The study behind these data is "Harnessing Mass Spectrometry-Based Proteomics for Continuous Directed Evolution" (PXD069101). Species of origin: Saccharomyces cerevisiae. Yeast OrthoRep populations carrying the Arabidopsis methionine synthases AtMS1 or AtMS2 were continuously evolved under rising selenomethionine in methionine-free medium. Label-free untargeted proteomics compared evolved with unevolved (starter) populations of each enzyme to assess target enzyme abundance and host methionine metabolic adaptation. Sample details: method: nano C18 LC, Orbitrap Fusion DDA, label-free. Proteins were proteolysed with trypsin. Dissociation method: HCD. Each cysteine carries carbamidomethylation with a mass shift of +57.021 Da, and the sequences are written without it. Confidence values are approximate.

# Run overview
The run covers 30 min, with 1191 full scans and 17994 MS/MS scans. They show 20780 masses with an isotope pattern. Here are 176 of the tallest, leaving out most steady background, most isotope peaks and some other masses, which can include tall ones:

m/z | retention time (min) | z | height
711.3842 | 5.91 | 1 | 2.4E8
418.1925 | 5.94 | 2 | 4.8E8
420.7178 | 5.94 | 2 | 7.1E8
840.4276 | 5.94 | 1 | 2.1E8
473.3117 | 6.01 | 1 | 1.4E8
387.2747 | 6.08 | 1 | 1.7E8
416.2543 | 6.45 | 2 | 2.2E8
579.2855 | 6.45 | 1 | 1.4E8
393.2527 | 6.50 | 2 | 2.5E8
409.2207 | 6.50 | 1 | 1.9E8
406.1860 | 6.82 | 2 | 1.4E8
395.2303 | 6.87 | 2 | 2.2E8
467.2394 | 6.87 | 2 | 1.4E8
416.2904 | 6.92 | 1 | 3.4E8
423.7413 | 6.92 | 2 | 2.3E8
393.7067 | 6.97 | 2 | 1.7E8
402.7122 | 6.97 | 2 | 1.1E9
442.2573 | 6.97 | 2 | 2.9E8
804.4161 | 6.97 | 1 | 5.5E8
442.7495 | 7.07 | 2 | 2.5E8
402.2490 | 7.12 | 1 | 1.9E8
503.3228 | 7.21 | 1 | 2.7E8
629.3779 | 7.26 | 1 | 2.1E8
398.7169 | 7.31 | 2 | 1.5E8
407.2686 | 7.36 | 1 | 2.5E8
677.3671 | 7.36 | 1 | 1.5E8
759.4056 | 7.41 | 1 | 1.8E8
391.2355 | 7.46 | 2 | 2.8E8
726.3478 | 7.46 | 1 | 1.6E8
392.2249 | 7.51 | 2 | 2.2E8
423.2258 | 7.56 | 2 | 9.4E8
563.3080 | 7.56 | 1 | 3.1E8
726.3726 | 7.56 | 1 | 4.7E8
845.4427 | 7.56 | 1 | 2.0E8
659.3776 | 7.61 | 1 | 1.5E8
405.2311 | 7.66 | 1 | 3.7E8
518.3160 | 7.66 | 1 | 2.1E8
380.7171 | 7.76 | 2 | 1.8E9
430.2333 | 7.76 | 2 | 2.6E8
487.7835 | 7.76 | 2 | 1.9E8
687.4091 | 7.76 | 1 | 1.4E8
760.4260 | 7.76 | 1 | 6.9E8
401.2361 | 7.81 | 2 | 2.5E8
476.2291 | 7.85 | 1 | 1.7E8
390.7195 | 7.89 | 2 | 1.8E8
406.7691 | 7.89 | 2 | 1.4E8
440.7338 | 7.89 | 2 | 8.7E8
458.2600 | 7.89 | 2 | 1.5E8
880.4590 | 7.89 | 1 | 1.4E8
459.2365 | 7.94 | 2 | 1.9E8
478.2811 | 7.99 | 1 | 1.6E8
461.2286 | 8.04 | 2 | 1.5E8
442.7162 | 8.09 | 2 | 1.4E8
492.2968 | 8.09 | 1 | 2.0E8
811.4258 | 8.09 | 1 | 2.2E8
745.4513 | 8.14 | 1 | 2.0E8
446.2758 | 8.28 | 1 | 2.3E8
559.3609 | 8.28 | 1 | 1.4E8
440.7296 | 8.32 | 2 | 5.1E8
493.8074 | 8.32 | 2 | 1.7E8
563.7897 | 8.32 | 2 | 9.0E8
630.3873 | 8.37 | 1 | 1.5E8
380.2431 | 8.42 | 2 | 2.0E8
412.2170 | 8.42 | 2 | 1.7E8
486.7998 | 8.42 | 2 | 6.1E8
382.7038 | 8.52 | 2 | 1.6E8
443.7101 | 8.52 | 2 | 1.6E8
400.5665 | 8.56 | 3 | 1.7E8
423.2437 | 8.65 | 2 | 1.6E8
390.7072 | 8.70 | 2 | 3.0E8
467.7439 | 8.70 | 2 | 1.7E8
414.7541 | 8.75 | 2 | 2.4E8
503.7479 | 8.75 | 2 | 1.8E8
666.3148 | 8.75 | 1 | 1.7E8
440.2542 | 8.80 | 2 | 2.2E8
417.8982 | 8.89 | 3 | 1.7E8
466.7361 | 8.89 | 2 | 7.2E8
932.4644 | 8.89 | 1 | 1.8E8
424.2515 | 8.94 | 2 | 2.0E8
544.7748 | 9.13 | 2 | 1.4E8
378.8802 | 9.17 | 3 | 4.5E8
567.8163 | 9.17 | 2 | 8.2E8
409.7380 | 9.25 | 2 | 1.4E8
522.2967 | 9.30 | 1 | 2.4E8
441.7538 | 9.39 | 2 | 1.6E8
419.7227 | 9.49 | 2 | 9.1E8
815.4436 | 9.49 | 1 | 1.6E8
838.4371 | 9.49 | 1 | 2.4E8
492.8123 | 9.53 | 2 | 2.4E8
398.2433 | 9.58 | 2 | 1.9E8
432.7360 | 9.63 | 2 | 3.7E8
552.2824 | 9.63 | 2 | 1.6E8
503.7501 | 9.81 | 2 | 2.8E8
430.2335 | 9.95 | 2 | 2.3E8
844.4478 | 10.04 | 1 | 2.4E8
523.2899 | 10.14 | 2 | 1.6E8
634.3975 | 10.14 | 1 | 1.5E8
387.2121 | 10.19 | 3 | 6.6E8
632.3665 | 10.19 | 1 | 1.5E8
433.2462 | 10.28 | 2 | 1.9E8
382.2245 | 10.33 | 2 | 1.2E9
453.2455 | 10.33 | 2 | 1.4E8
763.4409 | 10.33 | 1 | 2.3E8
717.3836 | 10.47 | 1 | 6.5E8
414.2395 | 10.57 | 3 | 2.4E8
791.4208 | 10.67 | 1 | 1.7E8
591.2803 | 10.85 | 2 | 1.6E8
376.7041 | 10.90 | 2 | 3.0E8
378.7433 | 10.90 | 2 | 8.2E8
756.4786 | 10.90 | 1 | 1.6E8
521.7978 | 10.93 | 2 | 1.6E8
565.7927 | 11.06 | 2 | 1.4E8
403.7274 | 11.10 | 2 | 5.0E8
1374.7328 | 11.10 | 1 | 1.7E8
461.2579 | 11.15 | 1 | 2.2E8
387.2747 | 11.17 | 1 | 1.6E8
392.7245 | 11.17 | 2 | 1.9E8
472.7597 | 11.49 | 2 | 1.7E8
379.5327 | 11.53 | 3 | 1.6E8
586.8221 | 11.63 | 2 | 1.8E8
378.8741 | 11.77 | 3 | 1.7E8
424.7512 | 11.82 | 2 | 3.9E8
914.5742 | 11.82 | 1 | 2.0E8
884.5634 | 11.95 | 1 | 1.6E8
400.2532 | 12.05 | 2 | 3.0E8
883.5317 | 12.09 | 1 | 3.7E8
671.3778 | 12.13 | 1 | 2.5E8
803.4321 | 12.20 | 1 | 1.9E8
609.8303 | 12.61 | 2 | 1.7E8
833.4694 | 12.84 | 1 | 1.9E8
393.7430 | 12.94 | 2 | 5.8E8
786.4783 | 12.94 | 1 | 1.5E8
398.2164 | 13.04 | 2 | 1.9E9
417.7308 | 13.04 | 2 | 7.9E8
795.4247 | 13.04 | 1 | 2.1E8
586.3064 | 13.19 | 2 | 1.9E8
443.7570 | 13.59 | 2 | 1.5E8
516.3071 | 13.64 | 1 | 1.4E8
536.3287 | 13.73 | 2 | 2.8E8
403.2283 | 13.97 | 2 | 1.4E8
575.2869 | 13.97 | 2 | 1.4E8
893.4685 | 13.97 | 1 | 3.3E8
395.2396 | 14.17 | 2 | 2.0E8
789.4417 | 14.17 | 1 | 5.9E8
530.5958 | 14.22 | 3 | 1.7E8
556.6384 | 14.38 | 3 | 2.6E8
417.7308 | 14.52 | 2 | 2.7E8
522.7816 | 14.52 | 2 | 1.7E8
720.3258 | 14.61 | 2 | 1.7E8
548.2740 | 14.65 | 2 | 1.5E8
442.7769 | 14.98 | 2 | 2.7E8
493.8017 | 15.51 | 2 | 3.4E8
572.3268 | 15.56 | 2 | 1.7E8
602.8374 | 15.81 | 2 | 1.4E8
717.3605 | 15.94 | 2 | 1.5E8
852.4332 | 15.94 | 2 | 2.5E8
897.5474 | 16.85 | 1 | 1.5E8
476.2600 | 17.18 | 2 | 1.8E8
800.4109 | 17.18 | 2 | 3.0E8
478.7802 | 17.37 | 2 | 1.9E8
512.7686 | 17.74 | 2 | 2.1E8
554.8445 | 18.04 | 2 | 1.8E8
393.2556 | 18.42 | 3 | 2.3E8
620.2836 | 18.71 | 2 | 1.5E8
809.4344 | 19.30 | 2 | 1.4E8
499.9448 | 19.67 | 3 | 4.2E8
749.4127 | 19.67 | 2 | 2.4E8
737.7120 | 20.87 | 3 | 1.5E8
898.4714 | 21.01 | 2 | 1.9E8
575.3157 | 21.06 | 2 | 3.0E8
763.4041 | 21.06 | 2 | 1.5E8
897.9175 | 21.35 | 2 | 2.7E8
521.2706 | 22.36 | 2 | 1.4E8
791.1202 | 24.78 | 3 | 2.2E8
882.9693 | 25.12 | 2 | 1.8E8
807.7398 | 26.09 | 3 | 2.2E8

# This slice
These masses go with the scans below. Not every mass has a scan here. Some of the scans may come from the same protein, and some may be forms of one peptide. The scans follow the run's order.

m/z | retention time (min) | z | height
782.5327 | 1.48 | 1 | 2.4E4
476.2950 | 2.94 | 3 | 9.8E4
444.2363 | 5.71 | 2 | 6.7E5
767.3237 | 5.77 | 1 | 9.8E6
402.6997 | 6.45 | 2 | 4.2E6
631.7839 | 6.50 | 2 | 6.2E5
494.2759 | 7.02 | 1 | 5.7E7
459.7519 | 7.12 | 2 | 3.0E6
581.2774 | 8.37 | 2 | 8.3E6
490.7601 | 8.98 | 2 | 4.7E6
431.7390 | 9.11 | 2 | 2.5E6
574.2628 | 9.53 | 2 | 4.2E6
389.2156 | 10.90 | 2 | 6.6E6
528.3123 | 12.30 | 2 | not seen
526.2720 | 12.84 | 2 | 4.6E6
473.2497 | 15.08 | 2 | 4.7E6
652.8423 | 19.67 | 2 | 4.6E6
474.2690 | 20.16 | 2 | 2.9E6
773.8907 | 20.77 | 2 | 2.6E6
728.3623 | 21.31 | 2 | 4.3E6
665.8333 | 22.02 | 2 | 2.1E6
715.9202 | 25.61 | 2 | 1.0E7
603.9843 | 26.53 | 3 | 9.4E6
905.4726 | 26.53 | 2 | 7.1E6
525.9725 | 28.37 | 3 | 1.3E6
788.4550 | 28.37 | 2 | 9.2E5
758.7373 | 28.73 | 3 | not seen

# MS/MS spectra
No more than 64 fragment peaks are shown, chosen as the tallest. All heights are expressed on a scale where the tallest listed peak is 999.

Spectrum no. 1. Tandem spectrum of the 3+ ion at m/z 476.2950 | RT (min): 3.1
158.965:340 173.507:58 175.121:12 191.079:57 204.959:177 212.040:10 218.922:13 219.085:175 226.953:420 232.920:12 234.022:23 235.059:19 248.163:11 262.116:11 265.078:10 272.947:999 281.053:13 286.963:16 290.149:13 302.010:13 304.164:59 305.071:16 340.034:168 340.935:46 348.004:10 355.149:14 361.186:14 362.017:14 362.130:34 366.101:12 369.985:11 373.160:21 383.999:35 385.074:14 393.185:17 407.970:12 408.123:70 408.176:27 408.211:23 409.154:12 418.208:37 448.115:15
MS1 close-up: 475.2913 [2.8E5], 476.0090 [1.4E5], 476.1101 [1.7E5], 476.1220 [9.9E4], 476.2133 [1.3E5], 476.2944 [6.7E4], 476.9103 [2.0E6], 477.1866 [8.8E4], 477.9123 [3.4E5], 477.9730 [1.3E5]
Peptide candidates: unassigned

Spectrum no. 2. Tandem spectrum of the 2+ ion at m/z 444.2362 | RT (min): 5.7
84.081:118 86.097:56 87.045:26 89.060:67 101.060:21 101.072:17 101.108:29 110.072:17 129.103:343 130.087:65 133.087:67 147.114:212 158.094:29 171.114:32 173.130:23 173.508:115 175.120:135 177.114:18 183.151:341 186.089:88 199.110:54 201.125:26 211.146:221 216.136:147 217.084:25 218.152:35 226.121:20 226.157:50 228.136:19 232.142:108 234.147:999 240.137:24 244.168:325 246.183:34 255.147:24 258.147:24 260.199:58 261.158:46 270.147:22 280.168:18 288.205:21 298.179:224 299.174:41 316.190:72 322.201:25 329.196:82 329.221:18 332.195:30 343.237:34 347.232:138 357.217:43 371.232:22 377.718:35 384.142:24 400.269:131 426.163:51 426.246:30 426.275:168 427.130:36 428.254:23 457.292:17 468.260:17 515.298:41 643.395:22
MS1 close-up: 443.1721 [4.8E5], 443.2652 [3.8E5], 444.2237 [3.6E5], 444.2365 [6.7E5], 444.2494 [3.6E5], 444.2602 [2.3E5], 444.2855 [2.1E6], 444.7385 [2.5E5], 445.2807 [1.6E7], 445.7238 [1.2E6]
Peptide candidates:
* DEKDPKR 90%
Ion assignments: 175.120 [y1], 400.269 [y3], 84.081 [K-NH3 immonium], 515.298 [y4], 377.718 [y6-H2O^2+], 101.108 [K immonium], 158.094 [y1-NH3], 217.084 [a2], 322.201 [y5^2+], 643.395 [y5]

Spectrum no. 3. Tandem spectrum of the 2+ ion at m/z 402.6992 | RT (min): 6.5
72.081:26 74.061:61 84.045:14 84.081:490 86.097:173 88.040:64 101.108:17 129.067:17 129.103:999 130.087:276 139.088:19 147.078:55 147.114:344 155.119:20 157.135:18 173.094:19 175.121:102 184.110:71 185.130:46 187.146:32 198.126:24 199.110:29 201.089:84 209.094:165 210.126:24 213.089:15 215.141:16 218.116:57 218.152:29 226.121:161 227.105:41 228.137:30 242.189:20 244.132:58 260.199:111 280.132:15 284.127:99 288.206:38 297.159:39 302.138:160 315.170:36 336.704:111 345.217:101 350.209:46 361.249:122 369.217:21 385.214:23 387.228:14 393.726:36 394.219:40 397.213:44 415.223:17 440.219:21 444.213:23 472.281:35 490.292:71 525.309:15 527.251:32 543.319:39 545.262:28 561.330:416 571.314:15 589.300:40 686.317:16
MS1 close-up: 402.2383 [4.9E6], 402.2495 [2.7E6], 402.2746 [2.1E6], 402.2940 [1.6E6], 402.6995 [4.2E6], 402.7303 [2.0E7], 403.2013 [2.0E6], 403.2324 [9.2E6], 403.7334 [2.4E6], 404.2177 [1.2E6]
Peptide candidates:
* TNGEVER 85%
Ion assignments: 175.121 [y1], 74.061 [a1], 589.300 [y5], 72.081 [V immonium], 385.214 [y3-H2O], 686.317 [y6-NH3], 84.045 [E-H2O immonium]

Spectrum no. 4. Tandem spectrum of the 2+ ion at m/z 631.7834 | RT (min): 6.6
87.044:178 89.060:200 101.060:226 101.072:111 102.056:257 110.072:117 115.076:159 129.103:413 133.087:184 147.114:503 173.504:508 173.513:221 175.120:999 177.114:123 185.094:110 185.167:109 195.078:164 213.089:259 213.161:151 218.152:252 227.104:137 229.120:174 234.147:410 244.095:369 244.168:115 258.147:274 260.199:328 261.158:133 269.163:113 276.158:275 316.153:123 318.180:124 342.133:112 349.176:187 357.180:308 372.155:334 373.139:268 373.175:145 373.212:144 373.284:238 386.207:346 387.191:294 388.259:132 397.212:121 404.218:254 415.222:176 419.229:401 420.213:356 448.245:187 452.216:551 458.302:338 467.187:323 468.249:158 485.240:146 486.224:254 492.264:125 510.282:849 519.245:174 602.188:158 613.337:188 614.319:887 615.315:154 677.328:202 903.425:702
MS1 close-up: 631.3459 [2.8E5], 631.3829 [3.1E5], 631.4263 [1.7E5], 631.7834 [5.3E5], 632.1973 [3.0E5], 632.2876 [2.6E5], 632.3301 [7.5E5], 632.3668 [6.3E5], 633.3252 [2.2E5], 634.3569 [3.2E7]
Peptide candidates:
* ETEPENNNTSK 90%
Ion assignments: 903.425 [y8], 452.216 [y8^2+], 147.114 [y1], 129.103 [y1-H2O], 234.147 [y2], 213.089 [b2-H2O], 102.056 [a1], 677.328 [y6], 342.133 [b3-H2O]

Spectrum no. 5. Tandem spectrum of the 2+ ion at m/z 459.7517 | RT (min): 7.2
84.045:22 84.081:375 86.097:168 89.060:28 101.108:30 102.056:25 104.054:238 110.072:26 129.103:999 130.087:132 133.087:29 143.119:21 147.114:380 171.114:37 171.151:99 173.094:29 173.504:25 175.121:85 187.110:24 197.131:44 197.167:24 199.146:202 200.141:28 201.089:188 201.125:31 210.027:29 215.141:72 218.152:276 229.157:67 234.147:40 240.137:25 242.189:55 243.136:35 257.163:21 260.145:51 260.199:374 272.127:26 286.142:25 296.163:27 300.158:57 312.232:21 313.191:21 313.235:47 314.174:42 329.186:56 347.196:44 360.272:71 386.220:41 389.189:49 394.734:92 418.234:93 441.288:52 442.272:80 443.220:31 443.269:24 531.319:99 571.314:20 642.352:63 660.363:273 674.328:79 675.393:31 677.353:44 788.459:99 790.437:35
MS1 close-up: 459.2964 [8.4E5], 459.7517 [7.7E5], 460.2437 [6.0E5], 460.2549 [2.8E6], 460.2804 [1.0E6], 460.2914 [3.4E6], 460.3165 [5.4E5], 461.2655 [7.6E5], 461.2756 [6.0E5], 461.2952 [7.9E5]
Peptide candidates:
* QLNSESIK 98%
Ion assignments: 129.103 [y1-H2O], 147.114 [y1], 84.081 [K-NH3 immonium], 260.199 [y2], 86.097 [L/I immonium], 130.087 [y1-NH3], 242.189 [y2-H2O], 677.353 [y6], 790.437 [y7], 101.108 [K immonium], 102.056 [E immonium], 84.045 [E-H2O immonium]

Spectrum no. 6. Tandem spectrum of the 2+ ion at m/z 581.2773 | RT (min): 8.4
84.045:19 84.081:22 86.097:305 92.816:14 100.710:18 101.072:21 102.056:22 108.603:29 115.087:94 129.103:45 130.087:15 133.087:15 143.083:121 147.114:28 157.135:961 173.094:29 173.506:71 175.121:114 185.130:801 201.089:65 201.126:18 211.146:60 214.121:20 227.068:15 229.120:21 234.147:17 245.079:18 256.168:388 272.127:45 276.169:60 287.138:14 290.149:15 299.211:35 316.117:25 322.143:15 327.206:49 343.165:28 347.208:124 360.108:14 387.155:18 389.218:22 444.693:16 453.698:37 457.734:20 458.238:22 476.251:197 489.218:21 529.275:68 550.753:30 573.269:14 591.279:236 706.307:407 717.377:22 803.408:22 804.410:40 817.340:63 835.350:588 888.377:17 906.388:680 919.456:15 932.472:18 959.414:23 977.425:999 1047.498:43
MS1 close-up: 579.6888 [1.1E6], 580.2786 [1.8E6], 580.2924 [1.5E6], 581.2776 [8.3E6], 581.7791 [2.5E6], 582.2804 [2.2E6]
Peptide candidates:
* ALAAEDDEATR 99%
Ion assignments: 977.425 [y9], 157.135 [a2], 185.130 [b2], 906.388 [y8], 835.350 [y7], 706.307 [y6], 256.168 [b3], 86.097 [L/I immonium], 591.279 [y5], 476.251 [y4], 347.208 [y3], 143.083 [internal-AA], 175.121 [y1], 115.087 [internal-AA-CO], 201.089 [internal-AE], 817.340 [y7-H2O], 276.169 [y2], 327.206 [b4], 272.127 [internal-AAE], 453.698 [y8^2+], 299.211 [a4], 173.094 [internal-AT], 316.117 [internal-AED], 959.414 [y9-H2O], 458.238 [y4-H2O], 102.056 [E immonium], 489.218 [y9^2+], 84.045 [E-H2O immonium], 245.079 [internal-ED], 387.155 [internal-AAED], 888.377 [y8-H2O], 444.693 [y8-H2O^2+], 227.068 [internal-ED-H2O], 573.269 [y5-H2O], 287.138 [y5-H2O^2+], 360.108 [internal-EDD]

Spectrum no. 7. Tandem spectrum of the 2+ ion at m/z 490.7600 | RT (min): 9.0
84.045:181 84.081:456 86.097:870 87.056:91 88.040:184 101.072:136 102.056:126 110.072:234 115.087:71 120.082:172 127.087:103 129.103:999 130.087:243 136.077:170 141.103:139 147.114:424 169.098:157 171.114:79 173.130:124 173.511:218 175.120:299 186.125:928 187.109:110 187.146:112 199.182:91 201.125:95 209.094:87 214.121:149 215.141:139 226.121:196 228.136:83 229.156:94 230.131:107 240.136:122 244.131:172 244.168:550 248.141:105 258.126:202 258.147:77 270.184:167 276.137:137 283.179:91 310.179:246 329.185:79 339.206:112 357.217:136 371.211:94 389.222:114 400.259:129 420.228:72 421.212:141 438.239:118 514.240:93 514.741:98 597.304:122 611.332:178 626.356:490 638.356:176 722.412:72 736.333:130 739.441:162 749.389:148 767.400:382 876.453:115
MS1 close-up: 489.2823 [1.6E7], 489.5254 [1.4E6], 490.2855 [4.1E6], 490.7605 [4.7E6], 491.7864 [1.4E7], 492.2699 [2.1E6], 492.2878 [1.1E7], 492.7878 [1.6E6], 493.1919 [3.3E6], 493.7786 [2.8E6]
Peptide candidates:
* NVETVQYK 99%
Ion assignments: 129.103 [y1-H2O], 186.125 [a2], 84.081 [K-NH3 immonium], 147.114 [y1], 767.400 [y6], 310.179 [y2], 130.087 [y1-NH3], 84.045 [E-H2O immonium], 638.356 [y5], 136.077 [Y immonium], 214.121 [b2], 749.389 [y6-H2O], 421.212 [y3-NH3], 101.072 [Q immonium], 102.056 [E immonium], 438.239 [y3], 87.056 [a1], 329.185 [internal-TVQ], 420.228 [y3-H2O]

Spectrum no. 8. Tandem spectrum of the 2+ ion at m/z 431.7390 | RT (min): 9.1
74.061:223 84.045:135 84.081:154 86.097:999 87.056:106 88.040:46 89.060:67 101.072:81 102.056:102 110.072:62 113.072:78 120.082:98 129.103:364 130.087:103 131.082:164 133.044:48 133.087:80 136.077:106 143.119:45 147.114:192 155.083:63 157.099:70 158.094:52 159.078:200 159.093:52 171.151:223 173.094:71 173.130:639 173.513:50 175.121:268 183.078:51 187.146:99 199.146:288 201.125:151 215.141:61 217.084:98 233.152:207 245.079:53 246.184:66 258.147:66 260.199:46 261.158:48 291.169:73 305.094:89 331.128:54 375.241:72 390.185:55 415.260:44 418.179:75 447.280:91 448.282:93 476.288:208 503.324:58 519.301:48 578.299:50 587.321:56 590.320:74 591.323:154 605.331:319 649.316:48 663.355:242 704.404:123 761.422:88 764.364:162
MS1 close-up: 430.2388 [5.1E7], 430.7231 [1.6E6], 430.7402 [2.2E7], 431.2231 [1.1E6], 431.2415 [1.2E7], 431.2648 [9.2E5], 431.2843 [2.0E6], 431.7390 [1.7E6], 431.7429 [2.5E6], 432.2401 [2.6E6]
Peptide candidates:
* TGVETSLR 99%
Ion assignments: 86.097 [L/I immonium], 605.331 [y5], 175.121 [y1], 74.061 [a1], 476.288 [y4], 159.078 [b2], 131.082 [a2], 84.045 [E-H2O immonium], 704.404 [y6], 102.056 [E immonium], 761.422 [y7], 375.241 [y3], 258.147 [b3], 587.321 [y5-H2O], 158.094 [y1-NH3]

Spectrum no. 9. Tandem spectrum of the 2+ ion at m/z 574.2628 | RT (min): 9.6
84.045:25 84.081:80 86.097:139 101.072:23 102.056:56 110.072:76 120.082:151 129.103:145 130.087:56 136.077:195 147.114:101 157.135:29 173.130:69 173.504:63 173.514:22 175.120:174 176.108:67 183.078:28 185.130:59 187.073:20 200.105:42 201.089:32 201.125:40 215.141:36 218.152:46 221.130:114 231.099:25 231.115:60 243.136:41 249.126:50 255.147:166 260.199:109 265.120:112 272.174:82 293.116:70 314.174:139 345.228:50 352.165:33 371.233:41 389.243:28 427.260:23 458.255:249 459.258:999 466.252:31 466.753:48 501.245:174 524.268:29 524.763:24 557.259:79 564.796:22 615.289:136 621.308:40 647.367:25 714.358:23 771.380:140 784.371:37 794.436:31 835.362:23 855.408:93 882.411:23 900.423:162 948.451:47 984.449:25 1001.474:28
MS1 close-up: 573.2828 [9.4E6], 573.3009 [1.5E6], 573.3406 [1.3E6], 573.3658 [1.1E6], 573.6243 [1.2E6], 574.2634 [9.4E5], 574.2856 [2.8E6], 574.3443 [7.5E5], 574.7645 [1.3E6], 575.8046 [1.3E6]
Peptide candidates:
* YEAYSQQMK 90%
Ion assignments: 136.077 [Y immonium], 129.103 [y1-H2O], 265.120 [a2], 147.114 [y1], 855.408 [y7], 84.081 [K-NH3 immonium], 293.116 [b2], 130.087 [y1-NH3], 102.056 [E immonium], 621.308 [y5], 784.371 [y6], 984.449 [y8], 84.045 [E-H2O immonium], 101.072 [Q immonium]

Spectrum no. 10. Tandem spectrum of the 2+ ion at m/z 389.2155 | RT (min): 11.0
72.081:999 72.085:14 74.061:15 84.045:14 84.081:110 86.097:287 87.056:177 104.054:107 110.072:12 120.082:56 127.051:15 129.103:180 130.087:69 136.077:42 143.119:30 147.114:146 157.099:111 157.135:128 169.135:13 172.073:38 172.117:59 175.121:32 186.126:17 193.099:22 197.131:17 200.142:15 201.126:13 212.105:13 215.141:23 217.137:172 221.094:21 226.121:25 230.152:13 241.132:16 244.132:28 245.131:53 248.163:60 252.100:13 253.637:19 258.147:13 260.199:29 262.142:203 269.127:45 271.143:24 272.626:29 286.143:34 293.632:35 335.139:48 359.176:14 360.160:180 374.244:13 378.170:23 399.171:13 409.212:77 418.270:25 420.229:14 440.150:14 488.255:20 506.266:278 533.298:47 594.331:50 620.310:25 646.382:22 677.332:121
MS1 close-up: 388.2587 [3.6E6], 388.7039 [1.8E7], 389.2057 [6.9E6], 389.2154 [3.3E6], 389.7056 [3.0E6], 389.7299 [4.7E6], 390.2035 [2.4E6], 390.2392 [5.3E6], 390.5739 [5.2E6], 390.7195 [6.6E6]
Peptide candidates:
* MIDGLTK 98%
Ion assignments: 86.097 [L/I immonium], 129.103 [y1-H2O], 360.160 [b3], 217.137 [a2], 147.114 [y1], 84.081 [K-NH3 immonium], 104.054 [M immonium], 130.087 [y1-NH3], 248.163 [y2], 245.131 [b2], 533.298 [y5], 286.143 [internal-IDG], 418.270 [y4], 646.382 [y6], 74.061 [T immonium], 258.147 [y5-H2O^2+], 230.152 [y2-H2O], 399.171 [b4-H2O], 201.126 [y4-NH3^2+]
Apparently also in the isolation window: VGNPFDK (2+), giving 157.099 [b2], 262.142 [y2], 271.143 [b3], 409.212 [y3], 506.266 [y4], 620.310 [y5], 677.332 [y6]

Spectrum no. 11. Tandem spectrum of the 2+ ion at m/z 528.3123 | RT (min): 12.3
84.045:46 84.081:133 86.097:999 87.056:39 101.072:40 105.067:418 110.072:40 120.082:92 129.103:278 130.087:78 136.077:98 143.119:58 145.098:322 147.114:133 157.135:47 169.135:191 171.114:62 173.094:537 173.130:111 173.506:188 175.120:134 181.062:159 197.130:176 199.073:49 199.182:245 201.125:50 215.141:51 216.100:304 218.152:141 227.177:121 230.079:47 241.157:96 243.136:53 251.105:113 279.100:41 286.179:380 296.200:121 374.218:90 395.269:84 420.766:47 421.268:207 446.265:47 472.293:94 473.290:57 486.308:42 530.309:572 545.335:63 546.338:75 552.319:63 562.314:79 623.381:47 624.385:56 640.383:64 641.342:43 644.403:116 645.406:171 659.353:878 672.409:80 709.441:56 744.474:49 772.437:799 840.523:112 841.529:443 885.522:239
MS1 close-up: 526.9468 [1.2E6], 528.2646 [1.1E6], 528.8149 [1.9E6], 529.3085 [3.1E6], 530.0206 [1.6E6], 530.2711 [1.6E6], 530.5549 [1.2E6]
Peptide candidates:
* SQPVVVIDAK 99%
Ion assignments: 86.097 [L/I immonium], 216.100 [b2], 129.103 [y1-H2O], 218.152 [y2], 147.114 [y1], 84.081 [K-NH3 immonium], 644.403 [y6], 840.523 [y8], 130.087 [y1-NH3], 545.335 [y5], 201.125 [y2-NH3], 199.073 [b2-NH3], 420.766 [y8^2+], 446.265 [y4], 84.045 [Q-NH3 immonium], 101.072 [Q immonium]

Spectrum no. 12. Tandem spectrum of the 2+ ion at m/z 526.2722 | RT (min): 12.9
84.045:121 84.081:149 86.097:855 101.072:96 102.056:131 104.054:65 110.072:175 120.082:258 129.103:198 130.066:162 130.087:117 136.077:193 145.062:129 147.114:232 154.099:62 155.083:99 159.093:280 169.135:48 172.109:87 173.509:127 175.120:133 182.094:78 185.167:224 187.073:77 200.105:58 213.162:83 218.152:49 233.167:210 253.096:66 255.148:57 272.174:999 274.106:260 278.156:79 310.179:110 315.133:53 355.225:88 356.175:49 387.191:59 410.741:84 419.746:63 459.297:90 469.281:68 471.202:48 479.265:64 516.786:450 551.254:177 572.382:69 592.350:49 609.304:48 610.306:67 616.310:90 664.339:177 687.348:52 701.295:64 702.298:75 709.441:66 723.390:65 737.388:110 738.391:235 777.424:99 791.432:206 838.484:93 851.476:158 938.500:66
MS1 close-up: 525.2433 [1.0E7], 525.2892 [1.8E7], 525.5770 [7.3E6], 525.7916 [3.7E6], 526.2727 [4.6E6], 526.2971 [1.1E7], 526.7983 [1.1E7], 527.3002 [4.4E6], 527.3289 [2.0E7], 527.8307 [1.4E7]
Peptide candidates:
* AGTAMLAMSAK 90%
Ion assignments: 86.097 [L/I immonium], 147.114 [y1], 129.103 [y1-H2O], 84.081 [K-NH3 immonium], 130.087 [y1-NH3], 101.072 [a2], 616.310 [b7], 104.054 [M immonium], 218.152 [y2]

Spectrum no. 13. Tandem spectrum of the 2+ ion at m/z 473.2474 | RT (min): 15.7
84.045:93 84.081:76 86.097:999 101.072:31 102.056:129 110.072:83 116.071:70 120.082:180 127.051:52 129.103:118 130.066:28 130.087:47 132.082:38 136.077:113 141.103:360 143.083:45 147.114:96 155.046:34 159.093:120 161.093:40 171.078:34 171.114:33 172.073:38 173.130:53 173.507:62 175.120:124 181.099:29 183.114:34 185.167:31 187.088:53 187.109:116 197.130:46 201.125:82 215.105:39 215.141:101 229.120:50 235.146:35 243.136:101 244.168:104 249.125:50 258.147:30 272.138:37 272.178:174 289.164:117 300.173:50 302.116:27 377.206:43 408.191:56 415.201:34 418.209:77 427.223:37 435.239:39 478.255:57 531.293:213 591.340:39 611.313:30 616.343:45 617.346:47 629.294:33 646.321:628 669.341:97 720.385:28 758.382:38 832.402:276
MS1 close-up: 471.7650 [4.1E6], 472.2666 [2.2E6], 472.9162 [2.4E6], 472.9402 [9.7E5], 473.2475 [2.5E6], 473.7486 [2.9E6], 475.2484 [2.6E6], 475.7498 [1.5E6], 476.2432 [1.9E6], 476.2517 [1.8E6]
Peptide candidates:
* IWDIENR 99%
Ion assignments: 86.097 [L/I immonium], 646.321 [y5], 832.402 [y6], 531.293 [y4], 272.178 [a2], 102.056 [E immonium], 175.120 [y1], 159.093 [W immonium], 289.164 [y2], 215.141 [internal-IE-CO], 243.136 [internal-IE], 84.045 [E-H2O immonium], 201.125 [internal-DI-CO], 418.209 [y3], 408.191 [y6-NH3^2+], 300.173 [b2], 229.120 [internal-DI], 272.138 [y2-NH3], 415.201 [b3], 629.294 [y5-NH3], 302.116 [internal-WD]

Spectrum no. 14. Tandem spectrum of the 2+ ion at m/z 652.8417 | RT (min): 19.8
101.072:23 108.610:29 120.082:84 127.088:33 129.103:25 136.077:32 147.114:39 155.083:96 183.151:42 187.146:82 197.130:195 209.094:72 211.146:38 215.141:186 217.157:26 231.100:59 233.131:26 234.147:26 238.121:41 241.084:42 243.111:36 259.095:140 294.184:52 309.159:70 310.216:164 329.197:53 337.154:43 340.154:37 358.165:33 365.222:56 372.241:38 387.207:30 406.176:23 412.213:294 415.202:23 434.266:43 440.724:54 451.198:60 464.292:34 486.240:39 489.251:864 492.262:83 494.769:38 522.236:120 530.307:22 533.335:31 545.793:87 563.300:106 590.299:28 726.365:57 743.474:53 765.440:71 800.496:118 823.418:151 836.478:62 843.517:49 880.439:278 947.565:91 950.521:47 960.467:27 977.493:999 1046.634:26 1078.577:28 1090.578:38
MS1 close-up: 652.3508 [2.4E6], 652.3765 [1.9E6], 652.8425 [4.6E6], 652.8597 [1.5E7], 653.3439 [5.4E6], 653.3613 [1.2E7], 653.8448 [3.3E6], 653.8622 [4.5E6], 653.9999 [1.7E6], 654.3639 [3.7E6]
Peptide candidates:
* EPGANAIGMVAFK 90%
Ion assignments: 522.236 [b6-H2O], 120.082 [F immonium], 209.094 [b2-H2O], 765.440 [y7], 836.478 [y8], 451.198 [b5-H2O], 365.222 [y3], 294.184 [y2], 950.521 [y9], 337.154 [b4-H2O], 147.114 [y1], 464.292 [y4], 1078.577 [y11], 129.103 [y1-H2O]

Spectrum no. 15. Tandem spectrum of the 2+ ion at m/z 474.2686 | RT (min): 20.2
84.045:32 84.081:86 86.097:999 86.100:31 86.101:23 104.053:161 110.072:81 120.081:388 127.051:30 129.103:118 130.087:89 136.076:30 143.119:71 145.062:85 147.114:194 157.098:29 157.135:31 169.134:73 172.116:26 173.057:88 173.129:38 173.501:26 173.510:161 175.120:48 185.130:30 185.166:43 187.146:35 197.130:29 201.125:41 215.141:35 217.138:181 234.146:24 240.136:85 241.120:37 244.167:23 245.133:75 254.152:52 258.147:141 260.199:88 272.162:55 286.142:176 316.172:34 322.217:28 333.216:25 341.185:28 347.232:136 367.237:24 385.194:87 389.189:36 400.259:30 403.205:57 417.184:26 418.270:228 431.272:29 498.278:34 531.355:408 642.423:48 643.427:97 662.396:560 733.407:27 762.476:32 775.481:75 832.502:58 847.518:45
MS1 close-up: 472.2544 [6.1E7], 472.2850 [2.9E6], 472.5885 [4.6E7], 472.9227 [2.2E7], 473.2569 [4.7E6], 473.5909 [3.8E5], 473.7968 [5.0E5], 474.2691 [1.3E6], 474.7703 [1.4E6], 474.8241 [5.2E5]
Peptide candidates:
* GDLMAILSK 90%
* GDLMIALSK 5%
The order of two neighbouring residues is in doubt.
Ion assignments (top candidate): 86.097 [L/I immonium], 662.396 [y6], 531.355 [y5], 147.114 [y1], 217.138 [internal-LM-CO], 286.142 [b3], 104.053 [M immonium], 258.147 [a3], 347.232 [y3], 129.103 [y1-H2O], 130.087 [y1-NH3], 173.057 [b2], 84.081 [K-NH3 immonium], 145.062 [a2], 245.133 [internal-LM], 775.481 [y7], 201.125 [internal-LS], 173.129 [internal-LS-CO], 389.189 [a4], 316.172 [internal-LMA], 157.135 [internal-AI-CO], 185.130 [internal-AI], 417.184 [b4], 234.146 [y2]

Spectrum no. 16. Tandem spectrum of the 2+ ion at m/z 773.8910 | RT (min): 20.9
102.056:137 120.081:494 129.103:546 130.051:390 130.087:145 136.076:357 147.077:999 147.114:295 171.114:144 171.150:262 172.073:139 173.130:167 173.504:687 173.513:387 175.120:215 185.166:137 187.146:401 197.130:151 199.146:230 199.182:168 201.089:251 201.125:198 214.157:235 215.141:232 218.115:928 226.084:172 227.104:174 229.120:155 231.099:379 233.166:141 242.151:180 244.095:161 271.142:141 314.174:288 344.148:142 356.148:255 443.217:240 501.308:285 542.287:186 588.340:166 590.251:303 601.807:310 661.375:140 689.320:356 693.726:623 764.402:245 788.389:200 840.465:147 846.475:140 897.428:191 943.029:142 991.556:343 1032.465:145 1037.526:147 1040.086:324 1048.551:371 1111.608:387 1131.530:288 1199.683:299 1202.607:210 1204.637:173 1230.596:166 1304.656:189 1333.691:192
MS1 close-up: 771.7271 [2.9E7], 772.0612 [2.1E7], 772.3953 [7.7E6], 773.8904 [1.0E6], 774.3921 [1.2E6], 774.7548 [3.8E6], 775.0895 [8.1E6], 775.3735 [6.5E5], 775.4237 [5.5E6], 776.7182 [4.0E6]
Peptide candidates:
* VVDVEPEEYAVVAQ 99%
Ion assignments: 147.077 [y1], 218.115 [y2], 130.051 [y1-NH3], 136.076 [Y immonium], 689.320 [internal-PEEYAV], 590.251 [internal-PEEYA], 1131.530 [b10], 314.174 [b3], 171.150 [a2], 356.148 [internal-EPE], 201.089 [y2-NH3], 443.217 [internal-VDVE], 199.146 [b2], 1202.607 [a11], 897.428 [b8], 542.287 [b5], 1230.596 [b11], 344.148 [internal-DVE], 102.056 [E immonium]

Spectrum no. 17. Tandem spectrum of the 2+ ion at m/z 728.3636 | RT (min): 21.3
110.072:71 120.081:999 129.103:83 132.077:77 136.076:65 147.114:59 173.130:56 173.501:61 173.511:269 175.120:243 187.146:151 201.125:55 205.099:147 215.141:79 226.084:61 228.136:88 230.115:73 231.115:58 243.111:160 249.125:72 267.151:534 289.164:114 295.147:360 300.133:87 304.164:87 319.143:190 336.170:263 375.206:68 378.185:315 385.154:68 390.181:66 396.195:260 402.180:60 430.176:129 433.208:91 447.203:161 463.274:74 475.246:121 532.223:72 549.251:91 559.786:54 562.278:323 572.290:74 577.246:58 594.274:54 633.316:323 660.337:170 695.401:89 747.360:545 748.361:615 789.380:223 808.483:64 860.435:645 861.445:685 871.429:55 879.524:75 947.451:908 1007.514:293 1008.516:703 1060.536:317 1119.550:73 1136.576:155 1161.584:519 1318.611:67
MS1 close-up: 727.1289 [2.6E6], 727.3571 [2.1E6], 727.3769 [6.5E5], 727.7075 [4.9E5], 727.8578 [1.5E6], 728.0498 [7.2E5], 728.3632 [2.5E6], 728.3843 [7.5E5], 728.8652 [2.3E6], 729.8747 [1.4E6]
Peptide candidates:
* FFTLSAENIEER 99%
Ion assignments: 120.081 [F immonium], 947.451 [y8], 267.151 [a2], 1161.584 [y10], 295.147 [b2], 1060.536 [y9], 378.185 [b3-H2O], 396.195 [b3], 175.120 [y1], 789.380 [y6], 660.337 [y5], 433.208 [y3], 304.164 [y2], 572.290 [y10-H2O^2+]

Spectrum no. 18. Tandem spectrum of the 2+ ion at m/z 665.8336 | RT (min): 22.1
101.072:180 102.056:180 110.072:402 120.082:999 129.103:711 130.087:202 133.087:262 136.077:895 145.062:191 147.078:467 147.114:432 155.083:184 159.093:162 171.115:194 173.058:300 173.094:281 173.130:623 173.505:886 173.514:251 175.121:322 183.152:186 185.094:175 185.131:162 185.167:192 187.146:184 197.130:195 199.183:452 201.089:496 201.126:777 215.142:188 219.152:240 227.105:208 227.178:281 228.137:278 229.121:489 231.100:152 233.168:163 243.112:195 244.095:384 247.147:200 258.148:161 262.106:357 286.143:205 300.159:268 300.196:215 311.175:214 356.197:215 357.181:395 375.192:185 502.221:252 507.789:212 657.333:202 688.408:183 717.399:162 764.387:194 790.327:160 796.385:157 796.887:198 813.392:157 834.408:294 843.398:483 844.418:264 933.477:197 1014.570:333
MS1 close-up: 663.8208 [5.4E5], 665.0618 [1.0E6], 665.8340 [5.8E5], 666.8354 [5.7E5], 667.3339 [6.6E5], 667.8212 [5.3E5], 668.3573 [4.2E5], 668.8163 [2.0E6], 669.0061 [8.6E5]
Peptide candidates:
* AEVSDVGNAILDGA 99%
Ion assignments: 201.089 [b2], 843.398 [b9], 147.078 [y2], 357.181 [y4-H2O], 244.095 [y3-H2O], 262.106 [y3], 173.094 [a2], 300.159 [b3], 502.221 [b5], 375.192 [y4], 102.056 [E immonium]

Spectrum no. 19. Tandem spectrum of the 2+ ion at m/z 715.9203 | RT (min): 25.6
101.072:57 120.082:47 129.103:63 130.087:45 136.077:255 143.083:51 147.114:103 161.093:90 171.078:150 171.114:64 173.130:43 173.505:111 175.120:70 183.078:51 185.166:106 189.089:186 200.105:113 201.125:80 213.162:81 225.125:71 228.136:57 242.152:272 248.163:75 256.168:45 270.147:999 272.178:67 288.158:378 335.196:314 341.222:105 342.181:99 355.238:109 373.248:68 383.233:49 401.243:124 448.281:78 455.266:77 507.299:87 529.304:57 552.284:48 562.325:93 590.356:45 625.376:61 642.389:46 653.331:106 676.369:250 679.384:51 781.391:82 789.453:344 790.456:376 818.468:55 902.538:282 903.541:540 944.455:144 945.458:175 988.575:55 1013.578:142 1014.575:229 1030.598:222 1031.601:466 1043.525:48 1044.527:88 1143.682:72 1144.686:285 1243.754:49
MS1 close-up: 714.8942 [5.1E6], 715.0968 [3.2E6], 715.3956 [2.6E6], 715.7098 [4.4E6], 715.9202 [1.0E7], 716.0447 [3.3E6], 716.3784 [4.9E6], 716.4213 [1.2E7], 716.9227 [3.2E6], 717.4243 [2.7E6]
Peptide candidates:
* STVIQLLNNISTK 99%
Ion assignments: 270.147 [b3-H2O], 288.158 [b3], 789.453 [y7], 335.196 [y3], 902.538 [y8], 242.152 [internal-IQ], 676.369 [y6], 1030.598 [y9], 189.089 [b2], 171.078 [b2-H2O], 1013.578 [y9-NH3], 401.243 [b4], 355.238 [internal-IQL], 185.166 [internal-VI-CO], 341.222 [internal-VIQ], 147.114 [y1], 342.181 [internal-LNN], 562.325 [y5], 161.093 [a2], 213.162 [internal-VI], 201.125 [internal-TV], 448.281 [y4], 455.266 [internal-LLNN], 248.163 [y2], 1143.682 [y10], 373.248 [a4], 129.103 [y1-H2O], 529.304 [b5], 228.136 [internal-LN], 101.072 [Q immonium], 383.233 [b4-H2O], 642.389 [b6], 130.087 [y1-NH3], 173.130 [internal-TV-CO]

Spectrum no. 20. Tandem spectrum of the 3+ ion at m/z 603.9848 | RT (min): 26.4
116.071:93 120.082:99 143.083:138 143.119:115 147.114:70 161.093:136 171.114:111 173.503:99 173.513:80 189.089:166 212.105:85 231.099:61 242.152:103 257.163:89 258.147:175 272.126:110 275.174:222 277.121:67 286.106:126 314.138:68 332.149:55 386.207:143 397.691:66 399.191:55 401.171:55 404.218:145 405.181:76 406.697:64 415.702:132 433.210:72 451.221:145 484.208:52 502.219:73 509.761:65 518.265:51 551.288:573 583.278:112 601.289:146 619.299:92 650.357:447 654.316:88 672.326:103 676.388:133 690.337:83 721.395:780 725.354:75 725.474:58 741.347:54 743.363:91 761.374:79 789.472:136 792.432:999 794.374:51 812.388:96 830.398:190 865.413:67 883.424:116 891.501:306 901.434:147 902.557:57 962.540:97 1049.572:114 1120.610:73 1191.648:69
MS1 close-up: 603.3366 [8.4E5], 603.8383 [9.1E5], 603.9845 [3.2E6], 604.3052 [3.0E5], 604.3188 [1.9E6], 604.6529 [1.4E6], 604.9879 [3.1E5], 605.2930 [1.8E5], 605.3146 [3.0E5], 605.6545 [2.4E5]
Peptide candidates:
* STTETVAASAVAAVFEQK 99%
Ion assignments: 792.432 [y7], 721.395 [y6], 551.288 [y4], 650.357 [y5], 891.501 [y8], 275.174 [y2], 830.398 [b9-H2O], 258.147 [y2-NH3], 189.089 [b2], 901.434 [b10-H2O], 601.289 [b6-H2O], 404.218 [y3], 386.207 [y3-H2O], 143.083 [internal-AA], 161.093 [a2], 143.119 [internal-VA-CO], 1049.572 [y10], 171.114 [internal-VA], 272.126 [b3-H2O], 242.152 [internal-VAA], 672.326 [b7-H2O], 120.082 [F immonium], 962.540 [y9], 619.299 [b6], 743.363 [b8-H2O], 257.163 [y2-H2O], 690.337 [b7], 761.374 [b8], 405.181 [internal-FEQ], 1120.610 [y11], 502.219 [b5-H2O], 147.114 [y1], 1191.648 [y12], 314.138 [internal-TTE-H2O], 277.121 [internal-FE], 231.099 [internal-TE], 401.171 [b4-H2O], 332.149 [internal-TTE]

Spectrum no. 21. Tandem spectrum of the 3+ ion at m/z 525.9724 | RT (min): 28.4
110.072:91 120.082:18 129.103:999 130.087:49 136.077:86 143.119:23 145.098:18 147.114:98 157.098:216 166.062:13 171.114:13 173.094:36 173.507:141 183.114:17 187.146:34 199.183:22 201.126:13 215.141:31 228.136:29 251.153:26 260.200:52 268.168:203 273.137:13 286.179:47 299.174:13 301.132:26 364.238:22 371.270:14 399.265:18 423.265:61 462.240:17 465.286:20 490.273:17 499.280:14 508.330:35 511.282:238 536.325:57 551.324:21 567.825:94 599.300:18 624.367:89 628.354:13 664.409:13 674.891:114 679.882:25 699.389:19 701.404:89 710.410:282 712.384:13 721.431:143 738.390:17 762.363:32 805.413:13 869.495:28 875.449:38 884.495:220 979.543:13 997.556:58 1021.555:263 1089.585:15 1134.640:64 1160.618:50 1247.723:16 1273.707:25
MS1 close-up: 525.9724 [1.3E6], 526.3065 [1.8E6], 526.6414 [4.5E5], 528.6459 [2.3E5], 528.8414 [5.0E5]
Peptide candidates:
* GVATLIHYGLQYLK 99%
Ion assignments: 129.103 [a2], 710.410 [y12^2+], 1021.555 [y8], 511.282 [y8^2+], 884.495 [y7], 157.098 [b2], 268.168 [internal-ATL-H2O], 721.431 [y6], 674.891 [y11^2+], 147.114 [y1], 567.825 [y9^2+], 110.072 [H immonium], 701.404 [y12-H2O^2+], 624.367 [y10^2+], 136.077 [Y immonium], 1134.640 [y9], 423.265 [y3], 260.200 [y2], 130.087 [y1-NH3], 286.179 [internal-ATL], 173.094 [internal-AT], 187.146 [internal-TL-CO], 215.141 [internal-TL], 228.136 [b3], 301.132 [internal-HY], 251.153 [internal-IH], 143.119 [internal-VA-CO], 364.238 [internal-LIH], 551.324 [y4], 465.286 [internal-TLIH], 145.098 [internal-AT-CO], 399.265 [internal-ATLI], 462.240 [internal-YGLQ], 1247.723 [y10], 273.137 [internal-HY-CO], 171.114 [internal-VA], 664.409 [y5], 299.174 [internal-GLQ]

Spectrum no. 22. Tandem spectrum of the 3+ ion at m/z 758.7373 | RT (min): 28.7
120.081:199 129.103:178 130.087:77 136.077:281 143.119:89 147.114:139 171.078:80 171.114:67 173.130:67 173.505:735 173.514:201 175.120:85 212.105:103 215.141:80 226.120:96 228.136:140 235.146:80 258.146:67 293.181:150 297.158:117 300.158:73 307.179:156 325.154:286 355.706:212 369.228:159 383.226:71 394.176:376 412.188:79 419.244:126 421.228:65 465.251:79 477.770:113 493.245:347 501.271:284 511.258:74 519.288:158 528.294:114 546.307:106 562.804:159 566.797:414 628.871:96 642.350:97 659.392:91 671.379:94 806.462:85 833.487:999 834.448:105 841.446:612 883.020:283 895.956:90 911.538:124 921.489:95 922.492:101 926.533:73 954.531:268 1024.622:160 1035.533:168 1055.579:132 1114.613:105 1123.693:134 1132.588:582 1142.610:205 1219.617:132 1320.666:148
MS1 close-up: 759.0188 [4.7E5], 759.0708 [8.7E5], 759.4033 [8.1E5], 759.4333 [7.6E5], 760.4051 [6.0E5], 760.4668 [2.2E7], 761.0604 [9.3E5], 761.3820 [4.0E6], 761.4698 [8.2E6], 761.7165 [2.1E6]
Peptide candidates:
* YVRPPPMLTSPNDFLNWVK 99%
Ion assignments: 841.446 [b7], 1132.588 [y9], 566.797 [y9^2+], 136.077 [Y immonium], 954.531 [b8], 355.706 [b6^2+], 1142.610 [b10], 120.081 [F immonium], 129.103 [y1-H2O], 1035.533 [y8], 562.804 [b10-H2O^2+], 519.288 [b9-H2O^2+], 307.179 [b5^2+], 1320.666 [y11], 228.136 [internal-LN], 147.114 [y1], 1219.617 [y10], 1055.579 [b9], 419.244 [b3], 528.294 [b9^2+], 477.770 [b8^2+], 546.307 [y4], 1114.613 [a10], 212.105 [internal-PN], 922.492 [y7 isotope], 921.489 [y7], 659.392 [y5], 806.462 [y6], 215.141 [internal-LT], 235.146 [a2], 130.087 [y1-NH3], 926.533 [a8], 421.228 [b7^2+]

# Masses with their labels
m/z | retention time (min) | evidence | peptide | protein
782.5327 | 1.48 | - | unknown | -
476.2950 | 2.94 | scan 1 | unknown | -
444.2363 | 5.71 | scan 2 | DEKDPKR | RPS9A (or a close relative)
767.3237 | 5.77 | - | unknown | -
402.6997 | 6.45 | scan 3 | TNGEVER | CDC48
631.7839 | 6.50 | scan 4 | ETEPENNNTSK | TUP1
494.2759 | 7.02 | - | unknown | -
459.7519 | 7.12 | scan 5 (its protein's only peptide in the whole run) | QLNSESIK | PDC2 (rests on one peptide)
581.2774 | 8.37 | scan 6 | ALAAEDDEATR | KAP123
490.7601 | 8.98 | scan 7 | NVETVQYK | ARF1 (or a close relative)
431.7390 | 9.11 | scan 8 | TGVETSLR | RVB2
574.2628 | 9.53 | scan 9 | YEAYSQQMK | CDC48
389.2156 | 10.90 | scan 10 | MIDGLTK | RVB2
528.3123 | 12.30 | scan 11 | SQPVVVIDAK | RPL16B
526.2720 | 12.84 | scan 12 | AGTAMLAMSAK | GCD2
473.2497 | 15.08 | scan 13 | IWDIENR | TUP1
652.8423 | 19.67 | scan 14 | EPGANAIGMVAFK | ACC1
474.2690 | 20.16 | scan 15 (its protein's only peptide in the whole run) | GDLMAILSK | PEX13 (rests on one peptide)
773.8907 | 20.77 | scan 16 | VVDVEPEEYAVVAQ | CDC48
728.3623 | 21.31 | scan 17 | FFTLSAENIEER | SCL1
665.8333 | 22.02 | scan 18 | AEVSDVGNAILDGA | CDC19
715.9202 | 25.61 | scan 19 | STVIQLLNNISTK | ARG5,6
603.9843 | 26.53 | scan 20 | STTETVAASAVAAVFEQK | CDC19
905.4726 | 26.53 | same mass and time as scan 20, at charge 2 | STTETVAASAVAAVFEQK | CDC19
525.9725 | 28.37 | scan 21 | GVATLIHYGLQYLK | RNA1
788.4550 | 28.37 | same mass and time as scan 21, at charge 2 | GVATLIHYGLQYLK | RNA1
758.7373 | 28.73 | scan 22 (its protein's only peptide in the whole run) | YVRPPPMLTSPNDFLNWVK | TY1B-NL2 (or a close relative) (rests on one peptide)

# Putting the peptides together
- Scans 3, 9 and 16: 3 peptides of Cell division control protein 48 (CDC48, P25694). These scans cover residues 175-188, 326-332 and 777-785 of its 835 residues.
- Scans 4 and 13: 2 peptides of General transcriptional corepressor TUP1 (TUP1, P16649). These scans cover residues 237-247 and 469-475 of its 713 residues.
- Scans 8 and 10: 2 peptides of RuvB-like protein 2 (RVB2, Q12464). These scans cover residues 175-181 and 390-397 of its 471 residues.
- Scans 18 and 20: 2 peptides of Pyruvate kinase 1 (CDC19, P00549). These scans cover residues 313-326 and 377-394 of its 500 residues.